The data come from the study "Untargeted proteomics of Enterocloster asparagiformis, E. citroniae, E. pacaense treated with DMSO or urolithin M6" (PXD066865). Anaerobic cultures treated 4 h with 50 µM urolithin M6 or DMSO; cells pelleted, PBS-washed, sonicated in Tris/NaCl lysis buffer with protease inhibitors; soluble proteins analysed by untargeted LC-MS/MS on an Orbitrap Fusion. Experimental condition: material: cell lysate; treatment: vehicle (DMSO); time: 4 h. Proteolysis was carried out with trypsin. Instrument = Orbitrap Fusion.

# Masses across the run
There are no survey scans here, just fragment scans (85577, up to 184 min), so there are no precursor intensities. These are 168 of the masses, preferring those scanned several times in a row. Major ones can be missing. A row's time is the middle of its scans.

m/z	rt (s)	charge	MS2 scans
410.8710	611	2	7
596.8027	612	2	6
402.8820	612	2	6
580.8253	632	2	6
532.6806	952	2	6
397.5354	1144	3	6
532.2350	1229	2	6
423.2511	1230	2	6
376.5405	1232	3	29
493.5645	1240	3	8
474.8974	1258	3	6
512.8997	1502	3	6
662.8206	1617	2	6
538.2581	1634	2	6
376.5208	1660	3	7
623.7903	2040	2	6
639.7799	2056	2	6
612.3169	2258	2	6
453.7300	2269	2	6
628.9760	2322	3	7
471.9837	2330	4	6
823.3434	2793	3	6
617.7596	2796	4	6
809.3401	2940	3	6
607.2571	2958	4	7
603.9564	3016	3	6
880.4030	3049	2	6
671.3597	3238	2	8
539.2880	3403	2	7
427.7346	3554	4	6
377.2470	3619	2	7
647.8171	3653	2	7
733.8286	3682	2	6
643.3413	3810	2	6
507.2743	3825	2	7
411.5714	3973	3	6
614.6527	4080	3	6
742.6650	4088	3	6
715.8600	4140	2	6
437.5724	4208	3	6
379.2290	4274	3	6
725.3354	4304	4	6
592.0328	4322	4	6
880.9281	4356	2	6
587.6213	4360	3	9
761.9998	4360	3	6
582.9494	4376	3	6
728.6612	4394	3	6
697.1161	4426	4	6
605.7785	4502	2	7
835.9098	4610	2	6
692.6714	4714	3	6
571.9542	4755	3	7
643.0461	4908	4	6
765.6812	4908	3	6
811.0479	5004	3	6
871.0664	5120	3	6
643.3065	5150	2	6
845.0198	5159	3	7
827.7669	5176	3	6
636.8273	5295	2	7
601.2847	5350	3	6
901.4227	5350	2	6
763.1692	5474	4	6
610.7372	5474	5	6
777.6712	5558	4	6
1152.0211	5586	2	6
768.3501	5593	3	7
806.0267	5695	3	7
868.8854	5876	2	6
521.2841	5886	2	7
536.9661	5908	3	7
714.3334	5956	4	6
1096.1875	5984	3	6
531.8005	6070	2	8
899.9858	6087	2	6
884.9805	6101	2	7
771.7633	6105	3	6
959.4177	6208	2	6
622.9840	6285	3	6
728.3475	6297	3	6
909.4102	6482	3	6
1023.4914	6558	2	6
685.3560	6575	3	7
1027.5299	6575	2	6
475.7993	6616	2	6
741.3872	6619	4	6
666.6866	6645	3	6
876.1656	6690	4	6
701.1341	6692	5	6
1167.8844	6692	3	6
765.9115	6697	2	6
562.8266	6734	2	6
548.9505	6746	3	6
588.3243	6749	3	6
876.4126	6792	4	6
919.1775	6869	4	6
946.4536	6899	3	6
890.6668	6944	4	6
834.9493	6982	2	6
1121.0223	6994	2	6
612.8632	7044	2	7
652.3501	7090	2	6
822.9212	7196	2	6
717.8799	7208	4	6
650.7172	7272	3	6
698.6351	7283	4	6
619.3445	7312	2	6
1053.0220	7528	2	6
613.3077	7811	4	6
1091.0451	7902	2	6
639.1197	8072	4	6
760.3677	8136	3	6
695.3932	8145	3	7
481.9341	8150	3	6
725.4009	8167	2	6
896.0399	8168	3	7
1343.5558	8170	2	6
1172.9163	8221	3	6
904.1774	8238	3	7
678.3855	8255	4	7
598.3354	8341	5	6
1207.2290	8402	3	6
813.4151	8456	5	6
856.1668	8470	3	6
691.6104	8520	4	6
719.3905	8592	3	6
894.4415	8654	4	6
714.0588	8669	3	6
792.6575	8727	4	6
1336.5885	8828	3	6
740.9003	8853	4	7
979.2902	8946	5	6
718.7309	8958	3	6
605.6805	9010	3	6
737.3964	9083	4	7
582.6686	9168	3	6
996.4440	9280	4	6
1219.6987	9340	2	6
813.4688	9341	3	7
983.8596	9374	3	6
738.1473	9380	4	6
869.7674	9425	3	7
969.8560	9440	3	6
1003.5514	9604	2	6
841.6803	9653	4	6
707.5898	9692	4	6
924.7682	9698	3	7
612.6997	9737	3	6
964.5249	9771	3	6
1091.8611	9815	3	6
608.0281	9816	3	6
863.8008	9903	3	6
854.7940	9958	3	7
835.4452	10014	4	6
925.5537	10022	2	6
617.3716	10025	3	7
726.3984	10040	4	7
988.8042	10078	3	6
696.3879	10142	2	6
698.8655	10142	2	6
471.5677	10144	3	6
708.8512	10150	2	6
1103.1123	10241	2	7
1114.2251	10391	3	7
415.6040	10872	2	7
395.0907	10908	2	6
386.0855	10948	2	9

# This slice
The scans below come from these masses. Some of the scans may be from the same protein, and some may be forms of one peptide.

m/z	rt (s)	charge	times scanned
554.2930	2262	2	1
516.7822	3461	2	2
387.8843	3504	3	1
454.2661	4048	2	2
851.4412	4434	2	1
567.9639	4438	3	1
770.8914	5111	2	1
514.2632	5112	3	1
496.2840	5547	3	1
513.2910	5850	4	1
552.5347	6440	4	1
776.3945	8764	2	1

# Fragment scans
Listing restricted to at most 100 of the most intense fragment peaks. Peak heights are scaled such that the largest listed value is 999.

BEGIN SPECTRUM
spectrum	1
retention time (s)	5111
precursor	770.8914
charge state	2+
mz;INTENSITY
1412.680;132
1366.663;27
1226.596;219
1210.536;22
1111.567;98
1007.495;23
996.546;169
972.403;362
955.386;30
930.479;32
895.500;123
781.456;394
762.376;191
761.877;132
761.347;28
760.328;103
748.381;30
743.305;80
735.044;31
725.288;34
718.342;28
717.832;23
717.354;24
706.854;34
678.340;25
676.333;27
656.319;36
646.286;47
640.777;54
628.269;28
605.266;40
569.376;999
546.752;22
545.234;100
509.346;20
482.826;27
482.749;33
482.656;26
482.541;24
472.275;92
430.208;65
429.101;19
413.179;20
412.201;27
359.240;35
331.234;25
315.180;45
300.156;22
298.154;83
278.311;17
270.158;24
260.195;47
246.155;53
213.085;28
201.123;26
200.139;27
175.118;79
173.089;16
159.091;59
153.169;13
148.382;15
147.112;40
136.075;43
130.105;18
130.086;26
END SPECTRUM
Peak labels:
ion	m/z
immonium W	159.09
y1	175.12
PD internal	213.09
y2	246.16
b2-NH3	298.15
b2	315.18
y3	359.24
b3-H2O	412.20
b3-NH3	413.18
b3	430.21
b4	545.23
y5	569.38
b5-H2O	628.27
b5	646.29
b6-NH3	743.31
b6	760.33
precursor-H2O²⁺	761.88
precursor-NH3²⁺	762.38
y7	781.46
y8	895.50
b8-NH3	955.39
b8	972.40
y9	996.55
y10	1111.57
y11	1226.60
b12	1366.66
y12	1412.68
Peptide candidates:
1) KWDDTNPDPLLAR 99%
Source protein: Hydrolyase, tartrate alpha subunit/fumarate domain protein, Fe-S type (CLOSTASPAR_01200, C0CW46, [Clostridium] asparagiforme)

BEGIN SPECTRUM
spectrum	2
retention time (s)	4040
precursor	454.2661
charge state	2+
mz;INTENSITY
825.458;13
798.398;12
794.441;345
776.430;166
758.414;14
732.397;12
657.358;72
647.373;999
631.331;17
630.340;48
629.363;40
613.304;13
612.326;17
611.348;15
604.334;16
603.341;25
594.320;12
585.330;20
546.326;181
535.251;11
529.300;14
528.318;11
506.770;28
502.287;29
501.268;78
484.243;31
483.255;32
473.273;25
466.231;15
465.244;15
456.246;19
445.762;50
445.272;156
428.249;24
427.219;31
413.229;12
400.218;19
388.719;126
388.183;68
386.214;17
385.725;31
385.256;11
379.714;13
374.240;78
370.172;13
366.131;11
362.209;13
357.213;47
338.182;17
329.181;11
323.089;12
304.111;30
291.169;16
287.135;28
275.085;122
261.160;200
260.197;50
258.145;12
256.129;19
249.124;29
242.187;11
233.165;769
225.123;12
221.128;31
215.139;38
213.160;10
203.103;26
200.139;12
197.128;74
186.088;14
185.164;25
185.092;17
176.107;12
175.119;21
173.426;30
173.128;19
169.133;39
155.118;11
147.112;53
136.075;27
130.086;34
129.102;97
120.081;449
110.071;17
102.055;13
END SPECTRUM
Peak labels:
ion	m/z
immonium F	120.08
y1-H2O	129.10
y1-NH3	130.09
y1	147.11
TT-H2O internal	185.09
AN internal	186.09
TT internal	203.10
FT-CO internal	221.13
a2	233.17
y2-H2O	242.19
FT internal	249.12
y2	260.20
b2	261.16
TAN internal	287.14
y3-NH3	357.21
b3	362.21
y3	374.24
TTAN internal	388.18
y7-H2O²⁺	388.72
TANL internal	400.22
y4-NH3	428.25
y4	445.27
y5-H2O	528.32
y5-NH3	529.30
y5	546.33
y6-H2O	629.36
y6-NH3	630.34
y6	647.37
y7-H2O	776.43
y7	794.44
Peptide candidates:
1) IFTTANLK 99%
Source protein: Hydrolyase, tartrate alpha subunit/fumarate domain protein, Fe-S type (CLOSTASPAR_01200, C0CW46, [Clostridium] asparagiforme)

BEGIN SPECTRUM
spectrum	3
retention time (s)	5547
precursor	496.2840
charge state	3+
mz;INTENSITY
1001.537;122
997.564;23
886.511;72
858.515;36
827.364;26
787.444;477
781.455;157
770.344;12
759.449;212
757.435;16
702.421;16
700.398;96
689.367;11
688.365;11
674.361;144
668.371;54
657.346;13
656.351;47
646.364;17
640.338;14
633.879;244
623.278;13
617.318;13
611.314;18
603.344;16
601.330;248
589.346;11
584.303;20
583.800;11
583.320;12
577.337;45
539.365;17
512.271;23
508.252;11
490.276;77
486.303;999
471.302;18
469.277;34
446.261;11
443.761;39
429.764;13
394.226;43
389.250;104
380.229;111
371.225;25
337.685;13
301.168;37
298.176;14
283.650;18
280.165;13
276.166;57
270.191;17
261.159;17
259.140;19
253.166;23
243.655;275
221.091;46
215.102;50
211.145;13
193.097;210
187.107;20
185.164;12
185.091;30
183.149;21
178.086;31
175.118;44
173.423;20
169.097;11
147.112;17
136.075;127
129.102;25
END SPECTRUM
Peak labels:
ion	m/z
immonium Y	136.08
y1	175.12
PL-CO internal	183.15
PS internal	185.09
VD-CO internal	187.11
a2	193.10
PL internal	211.15
VD internal	215.10
b2	221.09
y4²⁺	243.66
y2-NH3	259.14
LR internal	270.19
y2	276.17
PSI-H2O internal	280.17
PSI internal	298.18
y5²⁺	301.17
b6²⁺	337.69
y3	389.25
b7²⁺	394.23
b8²⁺	443.76
y4-NH3	469.28
y4	486.30
b4	490.28
PSIVD internal	512.27
y10²⁺	577.34
y5-H2O	583.32
y5-NH3	584.30
y5	601.33
y11²⁺	633.88
a6	646.36
b6-H2O	656.35
b6	674.36
y6	700.40
a7	759.45
b7	787.44
a8	858.52
b8	886.51
y9	997.56
b9	1001.54
Peptide candidates:
1) GYLRPSIVDPLTR 99%
Source protein: Hydrolyase, tartrate alpha subunit/fumarate domain protein, Fe-S type (CLOSTASPAR_01200, C0CW46, [Clostridium] asparagiforme)

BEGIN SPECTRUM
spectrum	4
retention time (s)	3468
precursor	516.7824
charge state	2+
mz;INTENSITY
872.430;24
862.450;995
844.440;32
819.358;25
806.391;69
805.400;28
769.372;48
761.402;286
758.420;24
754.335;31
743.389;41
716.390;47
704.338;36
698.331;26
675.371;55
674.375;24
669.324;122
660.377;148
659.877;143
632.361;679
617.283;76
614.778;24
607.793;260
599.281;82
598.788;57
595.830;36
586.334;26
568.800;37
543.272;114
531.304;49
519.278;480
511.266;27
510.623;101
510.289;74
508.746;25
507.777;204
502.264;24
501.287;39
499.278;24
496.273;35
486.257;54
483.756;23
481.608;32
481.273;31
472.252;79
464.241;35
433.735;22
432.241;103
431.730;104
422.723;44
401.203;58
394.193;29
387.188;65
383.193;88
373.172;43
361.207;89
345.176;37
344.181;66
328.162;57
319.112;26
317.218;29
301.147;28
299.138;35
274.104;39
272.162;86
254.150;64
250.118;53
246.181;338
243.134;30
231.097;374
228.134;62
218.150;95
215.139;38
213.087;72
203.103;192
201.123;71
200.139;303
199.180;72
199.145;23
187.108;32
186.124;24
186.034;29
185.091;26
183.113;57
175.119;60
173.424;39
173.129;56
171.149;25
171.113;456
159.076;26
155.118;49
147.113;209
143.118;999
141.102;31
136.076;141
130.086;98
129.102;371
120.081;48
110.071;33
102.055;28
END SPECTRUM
Peak labels:
ion	m/z
immonium E	102.06
y1-H2O	129.10
y1-NH3	130.09
a2	143.12
y1	147.11
SA internal	159.08
b2	171.11
VT-CO internal	173.13
VT-H2O internal	183.11
VT internal	201.12
TE-CO internal	203.10
TE-H2O internal	213.09
EI-CO internal	215.14
TE internal	231.10
EI internal	243.13
y2	246.18
b3-H2O	254.15
b3	272.16
SAD internal	274.10
y3-NH3	344.18
y3	361.21
SADV internal	373.17
b4-H2O	383.19
ISAD internal	387.19
b4	401.20
y8-H2O²⁺	422.72
y8²⁺	431.73
y4	432.24
b5-H2O	496.27
precursor-H2O²⁺	507.78
y5	519.28
y6	632.36
y7-H2O	743.39
y7	761.40
b8-H2O	769.37
y8-H2O	844.44
y8	862.45
Peptide candidates:
1) AVTEISADVK 99%
Source protein: Hydrolyase, tartrate alpha subunit/fumarate domain protein, Fe-S type (CLOSTASPAR_01200, C0CW46, [Clostridium] asparagiforme)

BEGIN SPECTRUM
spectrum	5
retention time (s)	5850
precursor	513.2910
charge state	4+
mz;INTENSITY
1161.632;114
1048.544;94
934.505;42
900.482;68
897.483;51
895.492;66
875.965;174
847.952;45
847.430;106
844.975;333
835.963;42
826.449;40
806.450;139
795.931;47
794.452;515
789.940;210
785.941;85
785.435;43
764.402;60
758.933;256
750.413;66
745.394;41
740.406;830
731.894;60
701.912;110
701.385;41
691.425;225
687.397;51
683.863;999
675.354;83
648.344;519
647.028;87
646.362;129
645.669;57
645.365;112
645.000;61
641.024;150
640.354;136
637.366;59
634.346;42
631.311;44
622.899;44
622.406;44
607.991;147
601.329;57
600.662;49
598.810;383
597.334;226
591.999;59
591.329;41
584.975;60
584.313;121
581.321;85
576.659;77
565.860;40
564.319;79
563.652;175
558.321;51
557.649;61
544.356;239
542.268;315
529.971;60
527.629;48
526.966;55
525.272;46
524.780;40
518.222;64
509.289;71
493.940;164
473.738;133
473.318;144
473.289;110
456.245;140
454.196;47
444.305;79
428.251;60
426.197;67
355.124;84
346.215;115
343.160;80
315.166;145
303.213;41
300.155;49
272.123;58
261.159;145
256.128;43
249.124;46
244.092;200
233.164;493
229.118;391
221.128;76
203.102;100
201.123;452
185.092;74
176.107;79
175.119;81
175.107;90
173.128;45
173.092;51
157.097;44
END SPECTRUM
Peak labels:
ion	m/z
y1	175.12
a2	233.16
b2	261.16
y2	303.21
y6²⁺	346.22
y4	473.32
y9²⁺	524.78
y14³⁺	529.97
y5	544.36
y15³⁺	563.65
y10²⁺	581.32
y16³⁺	597.33
b6-NH3	631.31
y11²⁺	645.37
y17³⁺	646.36
y6	691.43
y12²⁺	701.91
b13-NH3²⁺	745.39
y13-NH3²⁺	750.41
y13²⁺	758.93
y14-NH3²⁺	785.94
y14²⁺	794.45
y7	806.45
y15-H2O²⁺	835.96
y15²⁺	844.98
y16²⁺	895.49
y8	934.51
y9	1048.54
y10	1161.63
Peptide candidates:
1) IFTTANLKLNQDFAGLKR 99%
Source protein: Hydrolyase, tartrate alpha subunit/fumarate domain protein, Fe-S type (CLOSTASPAR_01200, C0CW46, [Clostridium] asparagiforme)

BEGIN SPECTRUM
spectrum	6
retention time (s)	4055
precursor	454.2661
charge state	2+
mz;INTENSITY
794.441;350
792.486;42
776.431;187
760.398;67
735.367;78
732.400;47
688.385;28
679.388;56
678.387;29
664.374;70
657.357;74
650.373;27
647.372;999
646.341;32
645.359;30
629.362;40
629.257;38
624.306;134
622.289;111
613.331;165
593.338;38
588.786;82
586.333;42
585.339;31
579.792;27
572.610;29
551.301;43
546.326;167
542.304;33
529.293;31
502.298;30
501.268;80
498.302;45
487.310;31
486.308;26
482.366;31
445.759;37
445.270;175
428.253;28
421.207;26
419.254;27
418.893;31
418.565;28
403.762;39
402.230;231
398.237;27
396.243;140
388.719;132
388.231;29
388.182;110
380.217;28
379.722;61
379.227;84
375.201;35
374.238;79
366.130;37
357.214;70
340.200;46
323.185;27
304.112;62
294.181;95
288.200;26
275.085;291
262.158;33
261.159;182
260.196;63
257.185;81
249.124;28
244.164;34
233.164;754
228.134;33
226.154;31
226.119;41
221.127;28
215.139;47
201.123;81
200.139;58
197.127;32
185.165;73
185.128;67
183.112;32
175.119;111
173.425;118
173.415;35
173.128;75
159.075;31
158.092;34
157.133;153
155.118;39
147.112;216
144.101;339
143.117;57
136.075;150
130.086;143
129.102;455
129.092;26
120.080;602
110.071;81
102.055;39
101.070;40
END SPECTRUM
The same precursor as scan 2 and at about the same time. The peaks in common include scan 2's b2, y1, y2, y3, y4, y5, y6 and y7.
Peak labels:
ion	m/z
immonium F	120.08
y1-H2O	129.10
y1-NH3	130.09
y1	147.11
NL-CO internal	200.14
FT-CO internal	221.13
NL internal	228.13
a2	233.16
FT internal	249.12
y2	260.20
b2	261.16
y3-NH3	357.21
y3	374.24
TTAN internal	388.18
y7-H2O²⁺	388.72
FTTA internal	421.21
y4-NH3	428.25
y4	445.27
precursor-NH3²⁺	445.76
y5-NH3	529.29
y5	546.33
y6-H2O	629.36
y6	647.37
y7-H2O	776.43
y7	794.44
Peptide candidates:
1) IFTTANLK 99%
Source protein: Hydrolyase, tartrate alpha subunit/fumarate domain protein, Fe-S type (CLOSTASPAR_01200, C0CW46, [Clostridium] asparagiforme)

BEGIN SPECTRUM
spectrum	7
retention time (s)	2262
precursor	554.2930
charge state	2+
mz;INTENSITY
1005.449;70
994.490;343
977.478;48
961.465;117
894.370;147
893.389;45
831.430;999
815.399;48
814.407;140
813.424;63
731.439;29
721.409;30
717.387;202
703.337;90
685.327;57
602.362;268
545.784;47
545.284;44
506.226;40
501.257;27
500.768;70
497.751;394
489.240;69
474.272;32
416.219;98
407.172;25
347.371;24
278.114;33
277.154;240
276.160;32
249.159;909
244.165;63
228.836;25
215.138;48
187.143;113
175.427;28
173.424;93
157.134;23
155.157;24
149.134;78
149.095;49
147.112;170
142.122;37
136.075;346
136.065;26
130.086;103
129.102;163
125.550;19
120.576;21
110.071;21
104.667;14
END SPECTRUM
Peak labels:
ion	m/z
y1-H2O	129.10
y1-NH3	130.09
immonium Y	136.08
y1	147.11
a2	249.16
b2	277.15
YN internal	278.11
y7²⁺	416.22
y8-NH3²⁺	489.24
y8²⁺	497.75
b4	506.23
precursor-H2O²⁺	545.28
precursor-NH3²⁺	545.78
y5	602.36
y6	717.39
y7-H2O	813.42
b7-NH3	815.40
y7	831.43
b8	961.47
y8	994.49
Peptide candidates:
1) IYNDGRIEK 99%
Source protein: Hydrolyase, tartrate alpha subunit/fumarate domain protein, Fe-S type (CLOSTASPAR_01200, C0CW46, [Clostridium] asparagiforme)

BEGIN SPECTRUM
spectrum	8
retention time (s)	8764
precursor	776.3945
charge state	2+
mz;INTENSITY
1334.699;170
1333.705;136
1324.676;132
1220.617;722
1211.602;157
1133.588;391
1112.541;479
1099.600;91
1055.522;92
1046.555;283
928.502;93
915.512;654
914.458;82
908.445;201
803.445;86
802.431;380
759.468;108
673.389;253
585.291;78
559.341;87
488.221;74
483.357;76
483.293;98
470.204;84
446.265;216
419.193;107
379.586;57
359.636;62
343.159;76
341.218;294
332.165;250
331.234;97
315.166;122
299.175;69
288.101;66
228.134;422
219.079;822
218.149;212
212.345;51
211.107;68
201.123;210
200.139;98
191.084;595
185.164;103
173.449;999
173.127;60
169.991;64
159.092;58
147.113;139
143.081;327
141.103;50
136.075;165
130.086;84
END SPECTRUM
Peak labels:
ion	m/z
y1-NH3	130.09
y1	147.11
a2	191.08
y2-H2O	200.14
y2-NH3	201.12
y2	218.15
b2	219.08
NL internal	228.13
y3	331.23
b3	332.17
NLD internal	343.16
b4	419.19
y4	446.27
b5-H2O	488.22
y5	559.34
y6	673.39
y7	802.43
y8	915.51
y9	1046.56
y10	1133.59
y11	1220.62
y12	1333.71
y12 isotope	1334.70
Peptide candidates:
1) SMLSSMLENLDIAK 99%
Source protein: Hydrolyase, tartrate alpha subunit/fumarate domain protein, Fe-S type (CLOSTASPAR_01200, C0CW46, [Clostridium] asparagiforme)

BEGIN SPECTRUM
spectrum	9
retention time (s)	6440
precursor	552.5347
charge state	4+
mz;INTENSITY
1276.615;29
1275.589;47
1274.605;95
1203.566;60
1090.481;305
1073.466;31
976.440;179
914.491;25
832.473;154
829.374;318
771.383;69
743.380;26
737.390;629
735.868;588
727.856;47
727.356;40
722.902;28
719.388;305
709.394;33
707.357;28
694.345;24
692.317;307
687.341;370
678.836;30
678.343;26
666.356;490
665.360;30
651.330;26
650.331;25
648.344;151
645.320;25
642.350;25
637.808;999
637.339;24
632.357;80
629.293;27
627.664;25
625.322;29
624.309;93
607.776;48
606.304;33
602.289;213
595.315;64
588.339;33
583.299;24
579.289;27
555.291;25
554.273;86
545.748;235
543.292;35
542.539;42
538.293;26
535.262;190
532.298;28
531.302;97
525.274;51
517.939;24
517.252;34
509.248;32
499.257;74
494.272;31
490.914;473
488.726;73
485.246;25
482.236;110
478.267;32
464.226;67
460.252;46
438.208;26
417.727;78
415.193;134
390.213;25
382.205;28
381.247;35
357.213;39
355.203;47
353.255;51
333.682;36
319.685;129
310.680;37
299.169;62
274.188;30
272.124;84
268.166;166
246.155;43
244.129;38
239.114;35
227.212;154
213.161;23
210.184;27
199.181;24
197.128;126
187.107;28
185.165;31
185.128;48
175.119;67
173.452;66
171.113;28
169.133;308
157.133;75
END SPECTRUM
Peak labels:
ion	m/z
AI-CO internal	157.13
PV-CO internal	169.13
VA internal	171.11
y1	175.12
AI internal	185.13
PV internal	197.13
TH internal	239.11
b3	244.13
y2	246.16
APV internal	268.17
AIN internal	299.17
b7²⁺	333.68
TAIA internal	357.21
IAPV internal	381.25
y6²⁺	415.19
b9²⁺	417.73
b5-H2O	464.23
b5	482.24
y7²⁺	488.73
y12³⁺	490.91
y4	531.30
b6-H2O	535.26
y8²⁺	545.75
y9²⁺	602.29
y10-NH3²⁺	629.29
y10²⁺	637.81
b7-H2O	648.34
b7	666.36
b19³⁺	678.34
y11-NH3²⁺	678.84
y11²⁺	687.34
y5	692.32
a8	709.39
b8-H2O	719.39
y12-NH3²⁺	727.36
y12-NH3²⁺ isotope	727.86
y12²⁺	735.87
b8	737.39
y13²⁺	771.38
y6	829.37
y7	976.44
y8-NH3	1073.47
y8	1090.48
y9	1203.57
y10	1274.61
Peptide candidates:
1) AATHTAIAPVAINFHC[+58.0055]WVAR 90%
Source protein: Hydrolyase, tartrate alpha subunit/fumarate domain protein, Fe-S type (CLOSTASPAR_01200, C0CW46, [Clostridium] asparagiforme)

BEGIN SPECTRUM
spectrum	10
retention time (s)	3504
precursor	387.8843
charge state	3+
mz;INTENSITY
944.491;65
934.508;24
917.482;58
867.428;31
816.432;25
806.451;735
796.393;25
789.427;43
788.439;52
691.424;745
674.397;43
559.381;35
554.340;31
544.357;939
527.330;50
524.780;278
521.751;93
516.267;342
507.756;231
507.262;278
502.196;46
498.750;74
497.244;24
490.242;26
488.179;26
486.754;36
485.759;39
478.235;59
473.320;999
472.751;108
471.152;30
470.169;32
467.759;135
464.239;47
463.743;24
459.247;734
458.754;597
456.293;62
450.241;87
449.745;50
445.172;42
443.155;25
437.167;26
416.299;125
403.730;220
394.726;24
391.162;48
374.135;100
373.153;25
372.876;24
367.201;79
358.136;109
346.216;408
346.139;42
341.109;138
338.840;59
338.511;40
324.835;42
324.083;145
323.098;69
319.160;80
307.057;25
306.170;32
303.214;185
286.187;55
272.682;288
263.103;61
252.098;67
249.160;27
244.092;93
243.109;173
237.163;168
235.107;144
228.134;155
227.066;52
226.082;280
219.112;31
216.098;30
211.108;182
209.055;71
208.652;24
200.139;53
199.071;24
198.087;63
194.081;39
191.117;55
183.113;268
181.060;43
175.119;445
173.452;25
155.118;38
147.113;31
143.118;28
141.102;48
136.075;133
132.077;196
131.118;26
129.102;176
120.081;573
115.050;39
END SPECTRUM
Against scan 5, this peptide measures about 888.50 Da lighter. Recurring here: that scan's y2, y4, y5, y6, y6²⁺, y7, y8 and y9²⁺.
Peak labels:
ion	m/z
immonium F	120.08
y1	175.12
FA-CO internal	191.12
a2	200.14
y3²⁺	208.65
b2-NH3	211.11
QD-CO internal	216.10
FA internal	219.11
b2	228.13
DF-CO internal	235.11
y4²⁺	237.16
NQ internal	243.11
QD internal	244.09
DF internal	263.10
y5²⁺	272.68
y2-NH3	286.19
y2	303.21
y6²⁺	346.22
NQD internal	358.14
QDF internal	391.16
y7-H2O²⁺	394.73
y7²⁺	403.73
y3	416.30
y4-NH3	456.29
y8-H2O²⁺	458.75
y8-NH3²⁺	459.25
y8²⁺	467.76
y4	473.32
y9-NH3²⁺	516.27
y9²⁺	524.78
y5-NH3	527.33
y5	544.36
y6-NH3	674.40
y6	691.42
y7-H2O	788.44
y7-NH3	789.43
y7	806.45
y8-NH3	917.48
y8	934.51
Peptide candidates:
1) LNQDFAGLKR 99%
Source protein: Hydrolyase, tartrate alpha subunit/fumarate domain protein, Fe-S type (CLOSTASPAR_01200, C0CW46, [Clostridium] asparagiforme)

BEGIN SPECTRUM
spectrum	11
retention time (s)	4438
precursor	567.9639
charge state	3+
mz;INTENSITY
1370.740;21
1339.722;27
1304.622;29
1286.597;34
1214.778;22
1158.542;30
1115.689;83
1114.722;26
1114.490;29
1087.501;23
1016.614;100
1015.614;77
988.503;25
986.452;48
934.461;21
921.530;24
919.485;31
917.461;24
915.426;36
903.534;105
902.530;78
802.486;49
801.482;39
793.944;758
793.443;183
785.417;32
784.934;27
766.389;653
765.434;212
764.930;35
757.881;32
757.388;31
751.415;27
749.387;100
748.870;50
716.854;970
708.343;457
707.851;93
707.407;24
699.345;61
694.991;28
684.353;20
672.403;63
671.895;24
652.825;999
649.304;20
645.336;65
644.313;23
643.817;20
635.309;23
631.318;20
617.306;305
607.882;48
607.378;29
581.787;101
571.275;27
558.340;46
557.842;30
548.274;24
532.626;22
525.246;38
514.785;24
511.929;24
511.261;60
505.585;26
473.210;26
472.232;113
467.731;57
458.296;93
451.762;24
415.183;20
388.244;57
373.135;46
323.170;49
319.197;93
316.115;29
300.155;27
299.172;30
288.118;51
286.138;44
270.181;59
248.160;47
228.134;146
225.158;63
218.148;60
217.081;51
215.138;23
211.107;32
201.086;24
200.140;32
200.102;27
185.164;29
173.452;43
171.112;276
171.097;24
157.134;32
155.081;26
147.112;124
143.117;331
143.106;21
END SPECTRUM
Peak labels:
ion	m/z
a2	143.12
y1	147.11
b2	171.11
QA internal	200.10
y2-H2O	200.14
DT internal	217.08
y2	218.15
VQ internal	228.13
b3	270.18
DTA internal	288.12
VQA internal	299.17
ALD internal	300.16
y3	319.20
y8²⁺	467.73
y14³⁺	511.26
y9²⁺	525.25
y5	548.27
y10²⁺	581.79
y11²⁺	617.31
y12-H2O²⁺	643.82
y12-NH3²⁺	644.31
y6	649.30
y12²⁺	652.83
y13-H2O²⁺	707.85
y13-NH3²⁺	708.34
y13²⁺	716.85
y14-H2O²⁺	757.39
y14-NH3²⁺	757.88
y14²⁺	766.39
y8	934.46
y12	1304.62
Peptide candidates:
1) GLVQAALDRETNDTAK 99%
Source protein: Hydrolyase, tartrate alpha subunit/fumarate domain protein, Fe-S type (CLOSTASPAR_01200, C0CW46, [Clostridium] asparagiforme)
Likely co-fragmented peptide: IGDAEVVITNKTPITK, charge 3, m/z 566.99; its peaks: y2 248.16, b3 286.14, y4 458.30, b7 684.35, y7 801.48, y8 902.53, y9 1015.61

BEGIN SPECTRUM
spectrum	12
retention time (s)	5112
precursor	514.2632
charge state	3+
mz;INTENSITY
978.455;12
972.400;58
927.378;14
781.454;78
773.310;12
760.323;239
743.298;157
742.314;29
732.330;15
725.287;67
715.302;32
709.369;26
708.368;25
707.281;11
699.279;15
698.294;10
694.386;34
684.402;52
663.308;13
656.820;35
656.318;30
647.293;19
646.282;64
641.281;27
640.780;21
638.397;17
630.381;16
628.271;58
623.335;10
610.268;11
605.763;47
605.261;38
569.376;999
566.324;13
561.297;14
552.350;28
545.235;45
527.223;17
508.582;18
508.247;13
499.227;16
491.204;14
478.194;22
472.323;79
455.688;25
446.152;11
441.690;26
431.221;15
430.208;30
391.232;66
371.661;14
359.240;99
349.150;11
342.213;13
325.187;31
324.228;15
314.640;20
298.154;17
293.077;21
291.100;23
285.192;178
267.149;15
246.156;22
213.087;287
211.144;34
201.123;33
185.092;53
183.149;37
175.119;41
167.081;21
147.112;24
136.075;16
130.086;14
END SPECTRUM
Same neutral mass as scan 1, in a different charge state and at about the same time. The peaks in common include that scan's b5, b6, b8, y1, y2, y3, y5 and y7.
Peak labels:
ion	m/z
y1	175.12
PL-CO internal	183.15
PD-CO internal	185.09
PL internal	211.14
PD internal	213.09
y2	246.16
y5²⁺	285.19
b2-NH3	298.15
b5-H2O²⁺	314.64
PLL internal	324.23
y3-NH3	342.21
y3	359.24
b6-H2O²⁺	371.66
y7²⁺	391.23
b3	430.21
DDTN internal	446.15
y4	472.32
b8-NH3²⁺	478.19
precursor-NH3³⁺	508.58
b4-H2O	527.22
b4	545.24
y5-NH3	552.35
y5	569.38
b5-H2O	628.27
b5	646.28
y6	684.40
a6	732.33
b6-H2O	742.31
b6-NH3	743.30
b6	760.32
y7	781.45
b8	972.40
Peptide candidates:
1) KWDDTNPDPLLAR 99%
Source protein: Hydrolyase, tartrate alpha subunit/fumarate domain protein, Fe-S type (CLOSTASPAR_01200, C0CW46, [Clostridium] asparagiforme)

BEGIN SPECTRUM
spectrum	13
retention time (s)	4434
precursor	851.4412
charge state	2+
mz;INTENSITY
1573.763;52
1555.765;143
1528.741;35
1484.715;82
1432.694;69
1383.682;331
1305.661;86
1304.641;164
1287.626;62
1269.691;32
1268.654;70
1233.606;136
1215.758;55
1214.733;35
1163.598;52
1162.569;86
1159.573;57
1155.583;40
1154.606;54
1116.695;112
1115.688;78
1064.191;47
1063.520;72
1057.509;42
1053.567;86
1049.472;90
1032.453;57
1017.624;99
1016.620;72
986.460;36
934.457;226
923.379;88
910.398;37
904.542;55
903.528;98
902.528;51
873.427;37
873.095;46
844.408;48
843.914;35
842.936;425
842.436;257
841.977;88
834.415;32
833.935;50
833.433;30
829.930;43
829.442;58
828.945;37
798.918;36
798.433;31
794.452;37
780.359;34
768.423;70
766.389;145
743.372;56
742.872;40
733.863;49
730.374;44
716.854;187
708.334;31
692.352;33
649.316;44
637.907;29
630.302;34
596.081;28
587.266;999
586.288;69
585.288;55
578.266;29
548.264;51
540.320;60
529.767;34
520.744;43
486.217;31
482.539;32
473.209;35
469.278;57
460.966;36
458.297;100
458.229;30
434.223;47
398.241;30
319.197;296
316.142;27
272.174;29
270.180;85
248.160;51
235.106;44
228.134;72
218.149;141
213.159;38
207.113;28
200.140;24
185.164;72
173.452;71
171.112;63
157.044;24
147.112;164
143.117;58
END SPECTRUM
The same neutral mass as scan 11, at another charge and at about the same time. Recurring here: scan 11's y2, y3, y5, y6, y8, y12, y13²⁺ and y14²⁺.
Peak labels:
ion	m/z
a2	143.12
y1	147.11
b2	171.11
LV-CO internal	185.16
y2-H2O	200.14
LV internal	213.16
y2	218.15
VQ internal	228.13
b3	270.18
y3	319.20
b4	398.24
y4	434.22
b5	469.28
b6	540.32
y5	548.26
y6	649.32
b13²⁺	692.35
y13-NH3²⁺	708.33
y13²⁺	716.85
b14-H2O²⁺	733.86
b14²⁺	742.87
b14²⁺ isotope	743.37
y14²⁺	766.39
b8	768.42
precursor-H2O²⁺	842.44
precursor-NH3²⁺	842.94
y8	934.46
y9-NH3	1032.45
y9	1049.47
b10	1053.57
b11	1154.61
y10	1162.57
y11	1233.61
b12	1268.65
y12-NH3	1287.63
y12	1304.64
b13	1383.68
y13	1432.69
b14	1484.72
b15	1555.77
Peptide candidates:
1) GLVQAALDRETNDTAK 99%
Source protein: Hydrolyase, tartrate alpha subunit/fumarate domain protein, Fe-S type (CLOSTASPAR_01200, C0CW46, [Clostridium] asparagiforme)
Likely co-fragmented peptide: IGDAEVVITNKTPITK, charge 2, m/z 849.99; its peaks: y2 248.16, y4 458.30, b5 486.22, b6 585.29, y8 902.53

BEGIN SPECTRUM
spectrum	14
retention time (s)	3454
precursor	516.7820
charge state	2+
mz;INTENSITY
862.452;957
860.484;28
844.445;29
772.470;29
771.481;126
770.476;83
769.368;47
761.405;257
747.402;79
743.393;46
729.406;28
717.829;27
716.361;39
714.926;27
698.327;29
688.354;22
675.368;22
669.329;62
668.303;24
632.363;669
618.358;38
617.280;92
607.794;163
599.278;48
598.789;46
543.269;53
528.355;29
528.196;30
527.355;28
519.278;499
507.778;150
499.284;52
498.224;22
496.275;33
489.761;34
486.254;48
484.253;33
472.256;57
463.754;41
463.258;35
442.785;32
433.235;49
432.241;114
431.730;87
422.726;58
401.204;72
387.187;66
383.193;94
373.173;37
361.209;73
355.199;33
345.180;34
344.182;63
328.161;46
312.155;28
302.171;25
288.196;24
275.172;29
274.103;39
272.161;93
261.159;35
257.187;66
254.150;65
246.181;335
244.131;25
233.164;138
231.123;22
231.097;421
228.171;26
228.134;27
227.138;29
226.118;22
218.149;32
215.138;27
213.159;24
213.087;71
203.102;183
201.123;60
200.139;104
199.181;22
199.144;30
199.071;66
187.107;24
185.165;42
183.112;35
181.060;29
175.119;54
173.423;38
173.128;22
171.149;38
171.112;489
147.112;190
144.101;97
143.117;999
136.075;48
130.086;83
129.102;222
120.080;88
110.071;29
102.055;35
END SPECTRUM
The same precursor as scan 4 and at about the same time. Recurring here: scan 4's y2, y3, y4, y5, y6, y7, y8 and y8²⁺.
Peak labels:
ion	m/z
immonium E	102.06
y1-H2O	129.10
y1-NH3	130.09
a2	143.12
y1	147.11
b2	171.11
VT-CO internal	173.13
VT-H2O internal	183.11
VT internal	201.12
TE-CO internal	203.10
TE-H2O internal	213.09
y2-H2O	228.17
TE internal	231.10
y2	246.18
b3-H2O	254.15
b3	272.16
SAD internal	274.10
y3-NH3	344.18
y3	361.21
SADV internal	373.17
b4-H2O	383.19
ISAD internal	387.19
b4	401.20
y8-H2O²⁺	422.73
y8²⁺	431.73
y4	432.24
y9-H2O²⁺	472.26
b5-H2O	496.28
precursor-H2O²⁺	507.78
y5	519.28
y6	632.36
y7-H2O	743.39
y7	761.41
b8-H2O	769.37
y8-H2O	844.45
y8	862.45
Peptide candidates:
1) AVTEISADVK 99%
Source protein: Hydrolyase, tartrate alpha subunit/fumarate domain protein, Fe-S type (CLOSTASPAR_01200, C0CW46, [Clostridium] asparagiforme)

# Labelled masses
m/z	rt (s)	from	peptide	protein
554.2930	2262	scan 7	IYNDGRIEK	Hydrolyase, tartrate alpha subunit/fumarate domain protein, Fe-S type (C0CW46)
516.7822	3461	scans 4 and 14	AVTEISADVK	Hydrolyase, tartrate alpha subunit/fumarate domain protein, Fe-S type (C0CW46)
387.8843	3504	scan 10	LNQDFAGLKR	Hydrolyase, tartrate alpha subunit/fumarate domain protein, Fe-S type (C0CW46)
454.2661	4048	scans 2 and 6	IFTTANLK	Hydrolyase, tartrate alpha subunit/fumarate domain protein, Fe-S type (C0CW46)
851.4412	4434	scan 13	GLVQAALDRETNDTAK	Hydrolyase, tartrate alpha subunit/fumarate domain protein, Fe-S type (C0CW46)
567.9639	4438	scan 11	GLVQAALDRETNDTAK	Hydrolyase, tartrate alpha subunit/fumarate domain protein, Fe-S type (C0CW46)
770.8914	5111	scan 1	KWDDTNPDPLLAR	Hydrolyase, tartrate alpha subunit/fumarate domain protein, Fe-S type (C0CW46)
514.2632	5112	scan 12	KWDDTNPDPLLAR	Hydrolyase, tartrate alpha subunit/fumarate domain protein, Fe-S type (C0CW46)
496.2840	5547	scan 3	GYLRPSIVDPLTR	Hydrolyase, tartrate alpha subunit/fumarate domain protein, Fe-S type (C0CW46)
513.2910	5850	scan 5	IFTTANLKLNQDFAGLKR	Hydrolyase, tartrate alpha subunit/fumarate domain protein, Fe-S type (C0CW46)
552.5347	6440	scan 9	AATHTAIAPVAINFHC[+58.0055]WVAR	Hydrolyase, tartrate alpha subunit/fumarate domain protein, Fe-S type (C0CW46)
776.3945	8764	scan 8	SMLSSMLENLDIAK	Hydrolyase, tartrate alpha subunit/fumarate domain protein, Fe-S type (C0CW46)

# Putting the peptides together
- Scans 1, 2, 3, 4, 5, 6, 7, 8, 9, 10, 11, 12, 13 and 14: 10 peptides of Hydrolyase, tartrate alpha subunit/fumarate domain protein, Fe-S type (CLOSTASPAR_01200, C0CW46, [Clostridium] asparagiforme). These scans cover residues 17-56, 99-111, 155-172, 214-226, 259-278 and 284-292 of its 294 residues.